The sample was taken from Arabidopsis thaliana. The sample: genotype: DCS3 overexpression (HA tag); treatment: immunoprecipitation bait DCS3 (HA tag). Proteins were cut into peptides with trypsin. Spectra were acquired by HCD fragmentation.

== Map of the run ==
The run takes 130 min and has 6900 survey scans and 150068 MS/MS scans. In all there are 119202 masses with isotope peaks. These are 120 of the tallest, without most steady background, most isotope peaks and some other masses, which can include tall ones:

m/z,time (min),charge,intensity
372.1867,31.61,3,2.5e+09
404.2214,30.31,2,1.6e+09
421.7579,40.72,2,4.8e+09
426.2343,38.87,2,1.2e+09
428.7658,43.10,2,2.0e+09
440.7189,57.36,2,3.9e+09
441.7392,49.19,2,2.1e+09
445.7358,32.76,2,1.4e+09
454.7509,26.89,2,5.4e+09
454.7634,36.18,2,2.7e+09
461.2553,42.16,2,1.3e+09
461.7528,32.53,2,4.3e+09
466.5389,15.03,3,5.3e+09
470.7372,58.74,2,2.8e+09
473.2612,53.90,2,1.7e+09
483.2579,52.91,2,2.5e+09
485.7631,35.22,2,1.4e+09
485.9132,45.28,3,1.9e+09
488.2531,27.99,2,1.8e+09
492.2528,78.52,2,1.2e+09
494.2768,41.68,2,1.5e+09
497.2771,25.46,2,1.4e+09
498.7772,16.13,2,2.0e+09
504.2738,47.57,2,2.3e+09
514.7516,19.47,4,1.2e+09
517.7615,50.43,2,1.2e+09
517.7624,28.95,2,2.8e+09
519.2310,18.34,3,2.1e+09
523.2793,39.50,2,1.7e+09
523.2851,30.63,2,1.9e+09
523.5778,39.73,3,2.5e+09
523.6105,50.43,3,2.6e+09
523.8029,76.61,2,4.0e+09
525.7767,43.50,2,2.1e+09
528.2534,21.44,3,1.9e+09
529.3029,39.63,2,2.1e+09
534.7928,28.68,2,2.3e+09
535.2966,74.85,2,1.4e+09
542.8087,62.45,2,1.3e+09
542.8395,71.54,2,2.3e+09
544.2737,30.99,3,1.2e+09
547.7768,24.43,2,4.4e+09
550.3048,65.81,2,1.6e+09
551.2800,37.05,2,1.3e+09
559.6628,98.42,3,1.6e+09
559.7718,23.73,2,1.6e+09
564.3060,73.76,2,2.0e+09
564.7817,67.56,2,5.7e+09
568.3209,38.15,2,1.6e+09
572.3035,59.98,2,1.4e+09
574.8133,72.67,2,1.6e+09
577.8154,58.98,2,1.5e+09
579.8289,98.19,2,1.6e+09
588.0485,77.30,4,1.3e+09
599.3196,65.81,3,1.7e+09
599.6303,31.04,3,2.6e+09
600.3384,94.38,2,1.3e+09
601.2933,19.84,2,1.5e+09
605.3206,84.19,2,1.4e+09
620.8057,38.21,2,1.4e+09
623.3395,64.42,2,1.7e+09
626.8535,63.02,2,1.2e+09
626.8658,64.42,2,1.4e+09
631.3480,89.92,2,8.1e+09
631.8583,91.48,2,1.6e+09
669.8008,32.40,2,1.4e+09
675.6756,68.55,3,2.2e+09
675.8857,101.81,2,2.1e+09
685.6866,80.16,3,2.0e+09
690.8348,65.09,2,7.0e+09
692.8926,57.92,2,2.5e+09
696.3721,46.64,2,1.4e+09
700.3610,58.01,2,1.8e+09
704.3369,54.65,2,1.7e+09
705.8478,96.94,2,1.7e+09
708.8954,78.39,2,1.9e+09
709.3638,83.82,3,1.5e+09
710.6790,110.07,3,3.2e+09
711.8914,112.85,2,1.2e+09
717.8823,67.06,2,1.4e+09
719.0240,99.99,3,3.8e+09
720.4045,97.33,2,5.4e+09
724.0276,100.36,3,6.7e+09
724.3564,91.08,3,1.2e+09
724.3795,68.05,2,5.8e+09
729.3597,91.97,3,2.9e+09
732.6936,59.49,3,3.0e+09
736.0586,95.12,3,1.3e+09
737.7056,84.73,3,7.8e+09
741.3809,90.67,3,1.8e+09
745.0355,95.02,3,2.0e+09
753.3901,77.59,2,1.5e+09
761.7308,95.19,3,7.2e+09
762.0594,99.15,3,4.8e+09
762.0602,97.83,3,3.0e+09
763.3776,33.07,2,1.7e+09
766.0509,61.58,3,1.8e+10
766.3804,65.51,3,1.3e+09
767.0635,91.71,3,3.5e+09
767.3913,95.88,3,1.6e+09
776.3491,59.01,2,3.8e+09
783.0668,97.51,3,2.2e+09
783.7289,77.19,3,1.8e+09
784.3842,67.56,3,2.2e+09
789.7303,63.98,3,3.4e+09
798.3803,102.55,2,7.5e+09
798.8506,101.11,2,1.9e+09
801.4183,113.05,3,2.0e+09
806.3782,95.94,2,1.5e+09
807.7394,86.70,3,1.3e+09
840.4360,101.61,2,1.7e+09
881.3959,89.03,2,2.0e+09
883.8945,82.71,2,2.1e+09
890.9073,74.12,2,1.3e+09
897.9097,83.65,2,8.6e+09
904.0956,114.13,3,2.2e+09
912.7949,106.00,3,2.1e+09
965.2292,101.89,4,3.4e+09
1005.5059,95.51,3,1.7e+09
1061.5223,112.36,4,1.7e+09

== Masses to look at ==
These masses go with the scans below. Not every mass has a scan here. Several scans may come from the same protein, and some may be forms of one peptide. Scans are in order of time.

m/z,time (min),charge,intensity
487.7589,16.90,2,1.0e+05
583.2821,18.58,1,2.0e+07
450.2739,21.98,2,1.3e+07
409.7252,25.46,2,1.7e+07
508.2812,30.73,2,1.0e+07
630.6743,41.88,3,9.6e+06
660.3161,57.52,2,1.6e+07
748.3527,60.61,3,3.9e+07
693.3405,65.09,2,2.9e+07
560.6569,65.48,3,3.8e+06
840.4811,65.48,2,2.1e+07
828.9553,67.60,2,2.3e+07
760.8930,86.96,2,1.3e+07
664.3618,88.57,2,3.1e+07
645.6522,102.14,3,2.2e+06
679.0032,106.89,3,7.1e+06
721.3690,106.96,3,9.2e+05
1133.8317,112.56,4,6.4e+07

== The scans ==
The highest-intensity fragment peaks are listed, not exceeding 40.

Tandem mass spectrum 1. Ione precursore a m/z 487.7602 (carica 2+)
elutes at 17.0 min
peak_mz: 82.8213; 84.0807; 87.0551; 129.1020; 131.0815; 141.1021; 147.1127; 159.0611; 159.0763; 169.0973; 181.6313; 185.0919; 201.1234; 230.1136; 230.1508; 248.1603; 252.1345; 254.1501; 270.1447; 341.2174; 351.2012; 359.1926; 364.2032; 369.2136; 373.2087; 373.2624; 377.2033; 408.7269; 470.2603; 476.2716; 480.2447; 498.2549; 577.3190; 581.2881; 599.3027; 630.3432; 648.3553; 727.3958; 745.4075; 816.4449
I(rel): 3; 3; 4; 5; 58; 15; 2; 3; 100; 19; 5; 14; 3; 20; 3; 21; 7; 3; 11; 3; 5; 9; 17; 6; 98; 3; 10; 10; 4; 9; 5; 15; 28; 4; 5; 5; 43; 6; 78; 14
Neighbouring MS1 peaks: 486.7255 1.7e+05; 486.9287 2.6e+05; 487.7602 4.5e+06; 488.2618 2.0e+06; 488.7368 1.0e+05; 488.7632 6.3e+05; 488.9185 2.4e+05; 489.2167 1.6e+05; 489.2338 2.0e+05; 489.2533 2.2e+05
Sequence: SAAPATVETK
Estimated confidence: 99%
Fragment ions:
y1 +K: 147.1127
y2 +T: 248.1603
y3 +E: 377.2033
y4 +V: 476.2716
y5 +T: 577.3190
y6 +A: 648.3553
y7 +P: 745.4075
y7(2+): 373.2087
y8 +A: 816.4449
y8(2+): 408.7269
b2 +SA: 159.0763
b3 +A: 230.1136
y1-H2O: 129.1020
y2-H2O: 230.1508
y3-H2O: 359.1926
y6-H2O: 630.3432
y7-H2O: 727.3958
y7-H2O(2+): 364.2032
a2: 131.0815
AP-CO internal: 141.1021
AP internal: 169.0973
TV internal: 201.1234
PAT-H2O internal: 252.1345
PAT internal: 270.1447
PATV internal: 369.2136
PATVE internal: 498.2549
PATVET internal: 599.3027
K-NH3 immonium: 84.0807

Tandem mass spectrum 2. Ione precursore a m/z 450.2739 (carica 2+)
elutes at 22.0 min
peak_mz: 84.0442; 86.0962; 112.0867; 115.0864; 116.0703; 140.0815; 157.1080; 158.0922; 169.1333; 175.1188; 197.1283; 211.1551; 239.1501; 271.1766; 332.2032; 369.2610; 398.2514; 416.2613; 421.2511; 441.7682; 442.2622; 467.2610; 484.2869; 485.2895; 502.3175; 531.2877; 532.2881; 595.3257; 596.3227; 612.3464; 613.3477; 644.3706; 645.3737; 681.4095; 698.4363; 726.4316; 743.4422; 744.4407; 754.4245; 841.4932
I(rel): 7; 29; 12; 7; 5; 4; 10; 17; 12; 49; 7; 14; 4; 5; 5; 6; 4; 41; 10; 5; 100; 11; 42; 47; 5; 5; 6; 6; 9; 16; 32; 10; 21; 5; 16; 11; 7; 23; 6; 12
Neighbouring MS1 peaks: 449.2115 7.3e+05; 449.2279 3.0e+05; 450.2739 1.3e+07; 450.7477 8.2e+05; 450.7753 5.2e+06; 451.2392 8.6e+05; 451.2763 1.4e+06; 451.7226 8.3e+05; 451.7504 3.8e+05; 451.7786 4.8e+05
Sequence: RVIDQIR
Estimated confidence: 98%
Fragment ions:
y1 +R: 175.1188
y3 +QI: 416.2613
y4 +D: 531.2877
y5 +I: 644.3706
y6 +V: 743.4422
b3 +RVI: 369.2610
b4 +D: 484.2869
b5 +Q: 612.3464
y1-H2O: 157.1080
y1-NH3: 158.0922
y2-NH3: 271.1766
y3-H2O: 398.2514
b2-NH3: 239.1501
b4-NH3: 467.2610
Q-NH3 immonium: 84.0442
L/I immonium: 86.0962
R-NH3 immonium: 112.0867

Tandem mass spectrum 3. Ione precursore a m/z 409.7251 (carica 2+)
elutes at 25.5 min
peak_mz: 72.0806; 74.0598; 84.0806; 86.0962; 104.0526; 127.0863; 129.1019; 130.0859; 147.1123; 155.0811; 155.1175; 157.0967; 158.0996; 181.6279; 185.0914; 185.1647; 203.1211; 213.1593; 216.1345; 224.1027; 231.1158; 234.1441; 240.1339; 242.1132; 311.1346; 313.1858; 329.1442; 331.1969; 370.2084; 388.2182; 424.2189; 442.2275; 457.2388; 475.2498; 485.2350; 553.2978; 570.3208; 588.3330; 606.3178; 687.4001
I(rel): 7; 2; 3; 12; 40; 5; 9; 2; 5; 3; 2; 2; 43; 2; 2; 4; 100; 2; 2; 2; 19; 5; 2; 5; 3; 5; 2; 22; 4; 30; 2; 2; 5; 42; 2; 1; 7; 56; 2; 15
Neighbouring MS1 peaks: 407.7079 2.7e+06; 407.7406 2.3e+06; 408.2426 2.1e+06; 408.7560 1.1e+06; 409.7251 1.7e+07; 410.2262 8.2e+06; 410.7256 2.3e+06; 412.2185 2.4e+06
Sequence: MVLSGPSK
Estimated confidence: 99%
Fragment ions:
y1 +K: 147.1123
y2 +S: 234.1441
y3 +P: 331.1969
y4 +G: 388.2182
y5 +S: 475.2498
y6 +L: 588.3330
y7 +V: 687.4001
b2 +MV: 231.1158
y1-H2O: 129.1019
y1-NH3: 130.0859
y2-H2O: 216.1345
y3-H2O: 313.1858
y4-H2O: 370.2084
y5-H2O: 457.2388
y6-H2O: 570.3208
a2: 203.1211
GP-CO internal: 127.0863
GP internal: 155.0811
PS-CO internal: 157.0967
PS internal: 185.0914
VL-CO internal: 185.1647
VL internal: 213.1593
SGP-H2O internal: 224.1027
SGP internal: 242.1132
SGPS internal: 329.1442
V immonium: 72.0806
K-NH3 immonium: 84.0806
L/I immonium: 86.0962
M immonium: 104.0526

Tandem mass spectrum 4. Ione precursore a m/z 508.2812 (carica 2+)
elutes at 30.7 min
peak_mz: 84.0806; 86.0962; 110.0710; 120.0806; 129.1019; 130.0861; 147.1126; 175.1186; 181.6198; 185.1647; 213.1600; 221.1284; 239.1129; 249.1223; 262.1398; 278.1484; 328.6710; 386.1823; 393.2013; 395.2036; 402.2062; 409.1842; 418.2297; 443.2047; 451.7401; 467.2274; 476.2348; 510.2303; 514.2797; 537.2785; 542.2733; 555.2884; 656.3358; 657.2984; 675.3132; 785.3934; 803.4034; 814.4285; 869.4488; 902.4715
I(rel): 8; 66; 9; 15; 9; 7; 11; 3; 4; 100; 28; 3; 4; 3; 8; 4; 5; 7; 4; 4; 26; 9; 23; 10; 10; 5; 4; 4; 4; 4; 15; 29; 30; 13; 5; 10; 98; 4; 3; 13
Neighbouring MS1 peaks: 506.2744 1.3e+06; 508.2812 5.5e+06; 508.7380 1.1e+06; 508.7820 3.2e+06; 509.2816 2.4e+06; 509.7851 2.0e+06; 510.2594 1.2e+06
Sequence: LVFTHGVDK
Estimated confidence: 99%
Fragment ions:
y1 +K: 147.1126
y2 +D: 262.1398
y4 +GV: 418.2297
y5 +H: 555.2884
y5(2+): 278.1484
y6 +T: 656.3358
y6(2+): 328.6710
y7 +F: 803.4034
y7(2+): 402.2062
y8 +V: 902.4715
y8(2+): 451.7401
b2 +LV: 213.1600
b8: 869.4488
y1-H2O: 129.1019
y1-NH3: 130.0861
y5-H2O: 537.2785
y7-H2O: 785.3934
y7-H2O(2+): 393.2013
a2: 185.1647
FT-CO internal: 221.1284
TH internal: 239.1129
FT internal: 249.1223
FTH internal: 386.1823
THGV internal: 395.2036
HGVD internal: 409.1842
FTHG internal: 443.2047
K-NH3 immonium: 84.0806
L/I immonium: 86.0962
H immonium: 110.0710
F immonium: 120.0806

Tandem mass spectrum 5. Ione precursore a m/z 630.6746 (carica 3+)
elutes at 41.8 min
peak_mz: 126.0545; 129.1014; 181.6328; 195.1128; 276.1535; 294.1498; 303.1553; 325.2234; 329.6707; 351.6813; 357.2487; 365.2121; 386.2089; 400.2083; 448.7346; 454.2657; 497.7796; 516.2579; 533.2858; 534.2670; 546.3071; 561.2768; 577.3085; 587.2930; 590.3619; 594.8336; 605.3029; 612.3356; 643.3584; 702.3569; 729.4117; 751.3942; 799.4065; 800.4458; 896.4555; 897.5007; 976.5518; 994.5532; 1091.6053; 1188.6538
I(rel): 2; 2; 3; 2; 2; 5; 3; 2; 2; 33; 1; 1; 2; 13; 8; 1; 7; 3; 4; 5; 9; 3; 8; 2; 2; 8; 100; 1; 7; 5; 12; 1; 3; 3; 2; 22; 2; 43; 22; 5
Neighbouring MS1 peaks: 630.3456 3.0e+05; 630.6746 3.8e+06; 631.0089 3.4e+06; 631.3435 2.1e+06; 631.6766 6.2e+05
Sequence: REFTAPPPPPAPVKEEK
Estimated confidence: 99%
Fragment ions:
y2 +EK: 276.1535
y4 +KE: 533.2858
y6 +PV: 729.4117
y6(2+): 365.2121
y7 +A: 800.4458
y8 +P: 897.5007
y9 +P: 994.5532
y9(2+): 497.7796
y10 +P: 1091.6053
y10(2+): 546.3071
y11 +P: 1188.6538
y11(2+): 594.8336
y12(2+) +P: 643.3584
b4: 534.2670
b5 +A: 605.3029
b5(2+): 303.1553
b6 +P: 702.3569
b6(2+): 351.6813
b7 +P: 799.4065
b7(2+): 400.2083
b8 +P: 896.4555
b8(2+): 448.7346
y1-H2O: 129.1014
y9-H2O: 976.5518
b4-H2O: 516.2579
b5-H2O: 587.2930
b5-H2O(2+): 294.1498
a5: 577.3085
PP internal: 195.1128
PVK internal: 325.2234
PVKE internal: 454.2657
PPAPVK internal: 590.3619

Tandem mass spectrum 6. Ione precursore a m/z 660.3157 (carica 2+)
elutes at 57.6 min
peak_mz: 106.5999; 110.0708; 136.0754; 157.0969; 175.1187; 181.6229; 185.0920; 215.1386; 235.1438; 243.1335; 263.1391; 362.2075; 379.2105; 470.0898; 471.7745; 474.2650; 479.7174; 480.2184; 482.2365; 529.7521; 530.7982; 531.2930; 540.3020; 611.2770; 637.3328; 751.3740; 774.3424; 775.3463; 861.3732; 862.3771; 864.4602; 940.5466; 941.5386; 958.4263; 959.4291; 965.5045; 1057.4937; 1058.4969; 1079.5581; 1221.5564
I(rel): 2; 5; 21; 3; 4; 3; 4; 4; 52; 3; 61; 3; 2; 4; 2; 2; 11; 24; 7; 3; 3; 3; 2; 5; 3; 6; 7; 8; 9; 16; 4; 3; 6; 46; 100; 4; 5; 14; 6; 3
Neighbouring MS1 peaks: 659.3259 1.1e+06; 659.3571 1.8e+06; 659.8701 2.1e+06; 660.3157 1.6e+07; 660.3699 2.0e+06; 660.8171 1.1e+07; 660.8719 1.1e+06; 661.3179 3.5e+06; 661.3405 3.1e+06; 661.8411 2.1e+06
Sequence: VYVPSYESYGR
Estimated confidence: 99%
Fragment ions:
y1 +R: 175.1187
y4 +SYG: 482.2365
y5 +E: 611.2770
y6 +Y: 774.3424
y7 +S: 861.3732
y8 +P: 958.4263
y8(2+): 479.7174
y9 +V: 1057.4937
b2 +VY: 263.1391
b3 +V: 362.2075
a2: 235.1438
PS-CO internal: 157.0969
PS internal: 185.0920
Y immonium: 136.0754

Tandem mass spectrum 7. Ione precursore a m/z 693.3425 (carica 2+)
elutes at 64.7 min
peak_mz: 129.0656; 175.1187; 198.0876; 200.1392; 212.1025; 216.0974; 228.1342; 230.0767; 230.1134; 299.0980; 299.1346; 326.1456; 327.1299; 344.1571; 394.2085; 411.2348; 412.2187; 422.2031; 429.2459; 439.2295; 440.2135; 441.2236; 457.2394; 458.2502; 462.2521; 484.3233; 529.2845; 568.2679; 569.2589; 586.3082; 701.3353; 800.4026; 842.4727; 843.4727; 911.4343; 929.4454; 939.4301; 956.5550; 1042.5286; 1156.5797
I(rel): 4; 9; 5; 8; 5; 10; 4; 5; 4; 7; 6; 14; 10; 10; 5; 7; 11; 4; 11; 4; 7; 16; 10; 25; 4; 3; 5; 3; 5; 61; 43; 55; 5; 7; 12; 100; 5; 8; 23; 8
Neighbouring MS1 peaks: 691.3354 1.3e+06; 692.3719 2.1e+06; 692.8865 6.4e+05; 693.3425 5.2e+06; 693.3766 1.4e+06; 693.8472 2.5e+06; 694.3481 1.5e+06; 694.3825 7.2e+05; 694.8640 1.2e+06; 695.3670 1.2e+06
Sequence: AGTNIEVDGAPWR
Estimated confidence: 99%
Fragment ions:
y1 +R: 175.1187
y3 +PW: 458.2502
y4 +A: 529.2845
y5 +G: 586.3082
y6 +D: 701.3353
y7 +V: 800.4026
y8 +E: 929.4454
y9 +I: 1042.5286
y10 +N: 1156.5797
b2 +AG: 129.0656
b3 +T: 230.1134
b4 +N: 344.1571
b5 +I: 457.2394
y3-NH3: 441.2236
y8-H2O: 911.4343
b3-H2O: 212.1025
b4-H2O: 326.1456
b4-NH3: 327.1299
b5-H2O: 439.2295
b5-NH3: 440.2135
b6-H2O: 568.2679
b6-NH3: 569.2589
a5: 429.2459
TN-H2O internal: 198.0876
NI-CO internal: 200.1392
TN internal: 216.0974
NI internal: 228.1342

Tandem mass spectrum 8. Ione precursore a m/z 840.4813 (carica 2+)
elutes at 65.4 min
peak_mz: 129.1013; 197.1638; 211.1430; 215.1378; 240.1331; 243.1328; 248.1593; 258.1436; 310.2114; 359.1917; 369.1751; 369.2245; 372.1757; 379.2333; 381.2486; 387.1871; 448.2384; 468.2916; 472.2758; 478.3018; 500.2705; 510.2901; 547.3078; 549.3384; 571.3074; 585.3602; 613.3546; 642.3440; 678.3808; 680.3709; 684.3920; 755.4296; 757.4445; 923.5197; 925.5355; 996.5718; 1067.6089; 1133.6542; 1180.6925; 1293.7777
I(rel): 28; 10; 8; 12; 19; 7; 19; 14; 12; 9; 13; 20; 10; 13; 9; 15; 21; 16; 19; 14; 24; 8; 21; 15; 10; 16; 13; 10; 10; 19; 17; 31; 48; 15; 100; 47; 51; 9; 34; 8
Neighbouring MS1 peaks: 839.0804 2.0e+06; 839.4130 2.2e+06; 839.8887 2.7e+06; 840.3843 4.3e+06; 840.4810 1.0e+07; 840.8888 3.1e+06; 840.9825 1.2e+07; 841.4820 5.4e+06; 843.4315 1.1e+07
Sequence: KEEILAAPAPIVAETK
Estimated confidence: 99%
Fragment ions:
y2 +TK: 248.1593
y4 +AE: 448.2384
y5 +V: 547.3078
y7 +PI: 757.4445
y9 +PA: 925.5355
y10 +A: 996.5718
y11 +A: 1067.6089
y12 +L: 1180.6925
y13 +I: 1293.7777
b2 +KE: 258.1436
b3 +E: 387.1871
b4 +I: 500.2705
b5 +L: 613.3546
b6 +A: 684.3920
b7 +A: 755.4296
b9 +PA: 923.5197
b11 +PI: 1133.6542
y1-H2O: 129.1013
b2-H2O: 240.1331
b3-H2O: 369.1751
a3: 359.1917
a4: 472.2758
a5: 585.3602
PI internal: 211.1430
EI-CO internal: 215.1378
EI internal: 243.1328
PIV internal: 310.2114
EEI internal: 372.1757
PAPI internal: 379.2333
APIV internal: 381.2486
PAPIV internal: 478.3018
PIVAE internal: 510.2901
PAPIVA internal: 549.3384

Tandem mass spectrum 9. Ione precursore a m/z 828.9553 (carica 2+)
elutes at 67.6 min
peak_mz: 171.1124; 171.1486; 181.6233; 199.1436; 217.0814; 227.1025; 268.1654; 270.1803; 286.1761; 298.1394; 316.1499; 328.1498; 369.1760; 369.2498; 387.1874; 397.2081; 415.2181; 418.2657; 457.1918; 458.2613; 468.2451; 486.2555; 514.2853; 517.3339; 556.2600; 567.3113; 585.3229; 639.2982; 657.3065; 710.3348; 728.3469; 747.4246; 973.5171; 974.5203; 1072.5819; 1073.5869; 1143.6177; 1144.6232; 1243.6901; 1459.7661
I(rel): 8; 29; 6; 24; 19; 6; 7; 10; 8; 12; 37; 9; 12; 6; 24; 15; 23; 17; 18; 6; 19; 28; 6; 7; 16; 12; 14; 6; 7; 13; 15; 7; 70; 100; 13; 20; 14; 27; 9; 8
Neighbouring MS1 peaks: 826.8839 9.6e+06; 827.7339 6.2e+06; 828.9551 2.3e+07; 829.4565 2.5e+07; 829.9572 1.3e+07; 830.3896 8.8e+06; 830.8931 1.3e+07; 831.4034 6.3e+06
Sequence: VVSEVAVPETEVTAVK
Estimated confidence: 99%
Fragment ions:
y4: 418.2657
y5 +V: 517.3339
y7 +TE: 747.4246
y9 +PE: 973.5171
y10 +V: 1072.5819
y11 +A: 1143.6177
b2 +VV: 199.1436
b3 +S: 286.1761
b4 +E: 415.2181
b5 +V: 514.2853
b6 +A: 585.3229
b3-H2O: 268.1654
b4-H2O: 397.2081
b6-H2O: 567.3113
a2: 171.1486
VAV internal: 270.1803
VSE-H2O internal: 298.1394
VSE internal: 316.1499
PET internal: 328.1498
SEVA internal: 387.1874
PETE internal: 457.1918
PETEV internal: 556.2600
PETEVT internal: 657.3065

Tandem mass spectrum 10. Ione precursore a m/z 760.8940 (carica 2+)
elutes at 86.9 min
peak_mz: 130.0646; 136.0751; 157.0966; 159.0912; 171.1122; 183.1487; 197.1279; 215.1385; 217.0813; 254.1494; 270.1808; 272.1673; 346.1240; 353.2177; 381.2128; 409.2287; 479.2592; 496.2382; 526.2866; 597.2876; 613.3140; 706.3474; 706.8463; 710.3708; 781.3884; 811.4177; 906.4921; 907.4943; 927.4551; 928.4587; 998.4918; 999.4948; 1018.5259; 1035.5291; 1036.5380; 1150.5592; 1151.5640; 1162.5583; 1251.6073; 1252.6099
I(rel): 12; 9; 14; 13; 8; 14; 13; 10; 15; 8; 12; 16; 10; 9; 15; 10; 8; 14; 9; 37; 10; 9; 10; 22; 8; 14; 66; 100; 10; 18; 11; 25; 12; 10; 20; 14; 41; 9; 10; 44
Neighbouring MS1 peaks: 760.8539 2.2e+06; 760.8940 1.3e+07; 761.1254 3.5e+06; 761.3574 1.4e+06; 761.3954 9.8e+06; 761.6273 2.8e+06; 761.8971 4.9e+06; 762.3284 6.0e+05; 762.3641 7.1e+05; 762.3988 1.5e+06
Sequence: VGLTDEPVITDSFK
Estimated confidence: 99%
Fragment ions:
y3 +SFK: 381.2128
y4 +D: 496.2382
y5 +T: 597.2876
y6 +I: 710.3708
y8 +PV: 906.4921
y9 +E: 1035.5291
y10 +D: 1150.5592
y11 +T: 1251.6073
b2 +VG: 157.0966
b3 +L: 270.1808
b8: 811.4177
b4-H2O: 353.2177
TDE internal: 346.1240
PVITD internal: 526.2866
PVITDS internal: 613.3140

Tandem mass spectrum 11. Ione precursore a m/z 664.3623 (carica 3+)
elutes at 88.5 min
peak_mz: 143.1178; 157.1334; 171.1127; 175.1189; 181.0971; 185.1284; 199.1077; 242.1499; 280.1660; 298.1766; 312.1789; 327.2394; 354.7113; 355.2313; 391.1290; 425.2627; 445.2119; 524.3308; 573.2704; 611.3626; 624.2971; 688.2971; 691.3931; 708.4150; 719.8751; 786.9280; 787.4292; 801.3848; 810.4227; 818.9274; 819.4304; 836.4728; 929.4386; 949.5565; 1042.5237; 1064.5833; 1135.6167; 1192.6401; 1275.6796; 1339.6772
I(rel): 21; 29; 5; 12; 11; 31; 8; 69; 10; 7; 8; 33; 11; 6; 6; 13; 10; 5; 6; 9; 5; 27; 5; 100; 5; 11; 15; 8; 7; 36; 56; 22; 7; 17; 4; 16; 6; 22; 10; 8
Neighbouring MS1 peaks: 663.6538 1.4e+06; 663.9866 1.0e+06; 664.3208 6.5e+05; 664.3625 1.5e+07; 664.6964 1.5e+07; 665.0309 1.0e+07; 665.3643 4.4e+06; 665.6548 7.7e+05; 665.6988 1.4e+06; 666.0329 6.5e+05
Sequence: unidentified

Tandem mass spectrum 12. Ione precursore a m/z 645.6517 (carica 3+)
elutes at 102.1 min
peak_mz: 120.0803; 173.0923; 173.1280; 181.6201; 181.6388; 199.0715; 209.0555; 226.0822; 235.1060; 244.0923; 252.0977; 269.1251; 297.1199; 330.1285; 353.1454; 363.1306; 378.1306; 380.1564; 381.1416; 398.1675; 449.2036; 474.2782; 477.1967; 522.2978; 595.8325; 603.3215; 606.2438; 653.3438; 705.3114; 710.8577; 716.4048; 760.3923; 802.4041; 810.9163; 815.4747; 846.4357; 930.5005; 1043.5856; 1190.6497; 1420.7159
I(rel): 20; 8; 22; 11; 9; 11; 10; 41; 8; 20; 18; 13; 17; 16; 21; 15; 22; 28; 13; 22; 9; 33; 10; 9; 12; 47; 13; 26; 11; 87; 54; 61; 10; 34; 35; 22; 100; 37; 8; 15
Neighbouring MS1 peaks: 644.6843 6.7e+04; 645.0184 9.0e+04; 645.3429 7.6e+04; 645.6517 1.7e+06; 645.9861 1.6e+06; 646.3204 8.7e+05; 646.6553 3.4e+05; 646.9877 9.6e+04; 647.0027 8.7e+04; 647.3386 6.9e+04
Sequence: ENATVDDFIDVIEGNRK
Estimated confidence: 99%
Fragment ions:
y4: 474.2782
y5 +E: 603.3215
y6 +I: 716.4048
y7 +V: 815.4747
y8 +D: 930.5005
y9 +I: 1043.5856
y9(2+): 522.2978
y10 +F: 1190.6497
y10(2+): 595.8325
y11(2+) +D: 653.3438
y12 +D: 1420.7159
y12(2+): 710.8577
y13(2+) +V: 760.3923
y14(2+) +T: 810.9163
y15(2+) +A: 846.4357
b2 +EN: 244.0923
y14-NH3(2+): 802.4041
b2-H2O: 226.0822
b3-H2O: 297.1199
b4-H2O: 398.1675
AT internal: 173.0923
VDD internal: 330.1285
DDF internal: 378.1306
VDDF internal: 477.1967
F immonium: 120.0803

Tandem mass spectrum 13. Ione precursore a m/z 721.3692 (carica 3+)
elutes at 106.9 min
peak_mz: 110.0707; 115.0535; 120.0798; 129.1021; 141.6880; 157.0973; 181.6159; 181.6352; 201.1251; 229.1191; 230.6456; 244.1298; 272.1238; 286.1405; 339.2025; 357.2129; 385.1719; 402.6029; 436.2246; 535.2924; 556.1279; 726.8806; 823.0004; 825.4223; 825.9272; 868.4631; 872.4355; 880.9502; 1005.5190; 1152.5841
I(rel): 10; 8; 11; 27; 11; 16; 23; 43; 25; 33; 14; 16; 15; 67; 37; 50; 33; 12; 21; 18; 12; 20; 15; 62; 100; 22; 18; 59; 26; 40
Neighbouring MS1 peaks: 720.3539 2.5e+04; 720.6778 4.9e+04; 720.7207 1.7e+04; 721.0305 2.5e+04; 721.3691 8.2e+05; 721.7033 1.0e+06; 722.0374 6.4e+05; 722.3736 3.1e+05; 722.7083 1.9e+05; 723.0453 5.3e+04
Sequence: LDGVQPTADIFHSFVVGTMK
Estimated confidence: 90%
Fragment ions:
y4: 436.2246
y5 +V: 535.2924
y8 +SFV: 868.4631
y9 +H: 1005.5190
y10 +F: 1152.5841
y15(2+): 825.4223
b2 +LD: 229.1191
b3 +G: 286.1405
y1-H2O: 129.1021
a2: 201.1251
GV internal: 157.0973
DGV internal: 272.1238
VVGT internal: 357.2129
PTAD internal: 385.1719
H immonium: 110.0707
F immonium: 120.0798
y15(2+) M+1: 825.9272

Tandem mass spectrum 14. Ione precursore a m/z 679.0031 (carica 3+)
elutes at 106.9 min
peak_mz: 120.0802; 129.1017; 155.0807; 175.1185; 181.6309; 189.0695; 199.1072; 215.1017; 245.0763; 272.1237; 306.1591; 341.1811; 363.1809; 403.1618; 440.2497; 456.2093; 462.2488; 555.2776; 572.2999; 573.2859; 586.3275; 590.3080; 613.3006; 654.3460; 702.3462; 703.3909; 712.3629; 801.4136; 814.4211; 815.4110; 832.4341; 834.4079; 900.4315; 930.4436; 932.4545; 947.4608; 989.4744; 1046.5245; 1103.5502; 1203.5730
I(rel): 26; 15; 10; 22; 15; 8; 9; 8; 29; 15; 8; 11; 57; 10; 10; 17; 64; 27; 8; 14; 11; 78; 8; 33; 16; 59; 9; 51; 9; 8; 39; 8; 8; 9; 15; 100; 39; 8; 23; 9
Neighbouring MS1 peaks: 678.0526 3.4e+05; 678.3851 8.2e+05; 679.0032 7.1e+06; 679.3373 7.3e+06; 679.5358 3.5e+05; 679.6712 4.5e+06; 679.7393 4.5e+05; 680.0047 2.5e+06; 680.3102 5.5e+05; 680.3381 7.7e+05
Sequence: unassigned

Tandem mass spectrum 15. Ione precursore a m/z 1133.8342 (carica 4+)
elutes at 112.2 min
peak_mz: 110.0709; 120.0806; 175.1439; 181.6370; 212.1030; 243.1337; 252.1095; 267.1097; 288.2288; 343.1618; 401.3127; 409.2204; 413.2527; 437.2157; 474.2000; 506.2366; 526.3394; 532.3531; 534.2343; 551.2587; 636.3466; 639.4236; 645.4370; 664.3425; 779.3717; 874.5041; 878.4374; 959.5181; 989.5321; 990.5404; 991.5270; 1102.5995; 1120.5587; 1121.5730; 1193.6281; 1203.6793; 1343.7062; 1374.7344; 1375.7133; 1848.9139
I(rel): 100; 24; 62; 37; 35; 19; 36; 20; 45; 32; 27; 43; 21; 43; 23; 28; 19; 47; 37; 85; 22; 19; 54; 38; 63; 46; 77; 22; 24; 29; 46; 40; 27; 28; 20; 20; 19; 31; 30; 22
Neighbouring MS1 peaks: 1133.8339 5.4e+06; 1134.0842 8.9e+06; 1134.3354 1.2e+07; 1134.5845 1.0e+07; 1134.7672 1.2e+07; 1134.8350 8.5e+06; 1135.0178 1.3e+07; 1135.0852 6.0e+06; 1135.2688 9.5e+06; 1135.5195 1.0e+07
Sequence: unknown

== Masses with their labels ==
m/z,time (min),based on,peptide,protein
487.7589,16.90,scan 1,SAAPATVETK,PATL2
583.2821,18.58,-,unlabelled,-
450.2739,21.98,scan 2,RVIDQIR,rpl22
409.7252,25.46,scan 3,MVLSGPSK,PATL2
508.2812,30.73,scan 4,LVFTHGVDK,PATL2
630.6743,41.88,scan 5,REFTAPPPPPAPVKEEK,PATL2
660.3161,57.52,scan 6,VYVPSYESYGR,OSCA3.1
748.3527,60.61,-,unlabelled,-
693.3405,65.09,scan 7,AGTNIEVDGAPWR,Elongation factor P (EF-P) family protein (A0A654F590)
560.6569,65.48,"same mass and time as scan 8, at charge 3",KEEILAAPAPIVAETK,PATL2
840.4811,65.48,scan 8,KEEILAAPAPIVAETK,PATL2
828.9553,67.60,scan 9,VVSEVAVPETEVTAVK,PATL2
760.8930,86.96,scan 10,VGLTDEPVITDSFK,PATL2
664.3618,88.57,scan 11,unlabelled,-
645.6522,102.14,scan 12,ENATVDDFIDVIEGNRK,DRG1
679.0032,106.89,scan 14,unlabelled,-
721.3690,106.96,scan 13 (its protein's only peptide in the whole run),LDGVQPTADIFHSFVVGTMK,At4g35850 (rests on one peptide)
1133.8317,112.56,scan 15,unlabelled,-

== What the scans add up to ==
- Scans 1, 3, 4, 5, 8, 9 and 10: 7 peptides of Patellin-2 (PATL2, Q56ZI2). These scans cover residues 49-64, 112-128, 161-186, 414-422, 543-550 and 641-654 of its 683 residues.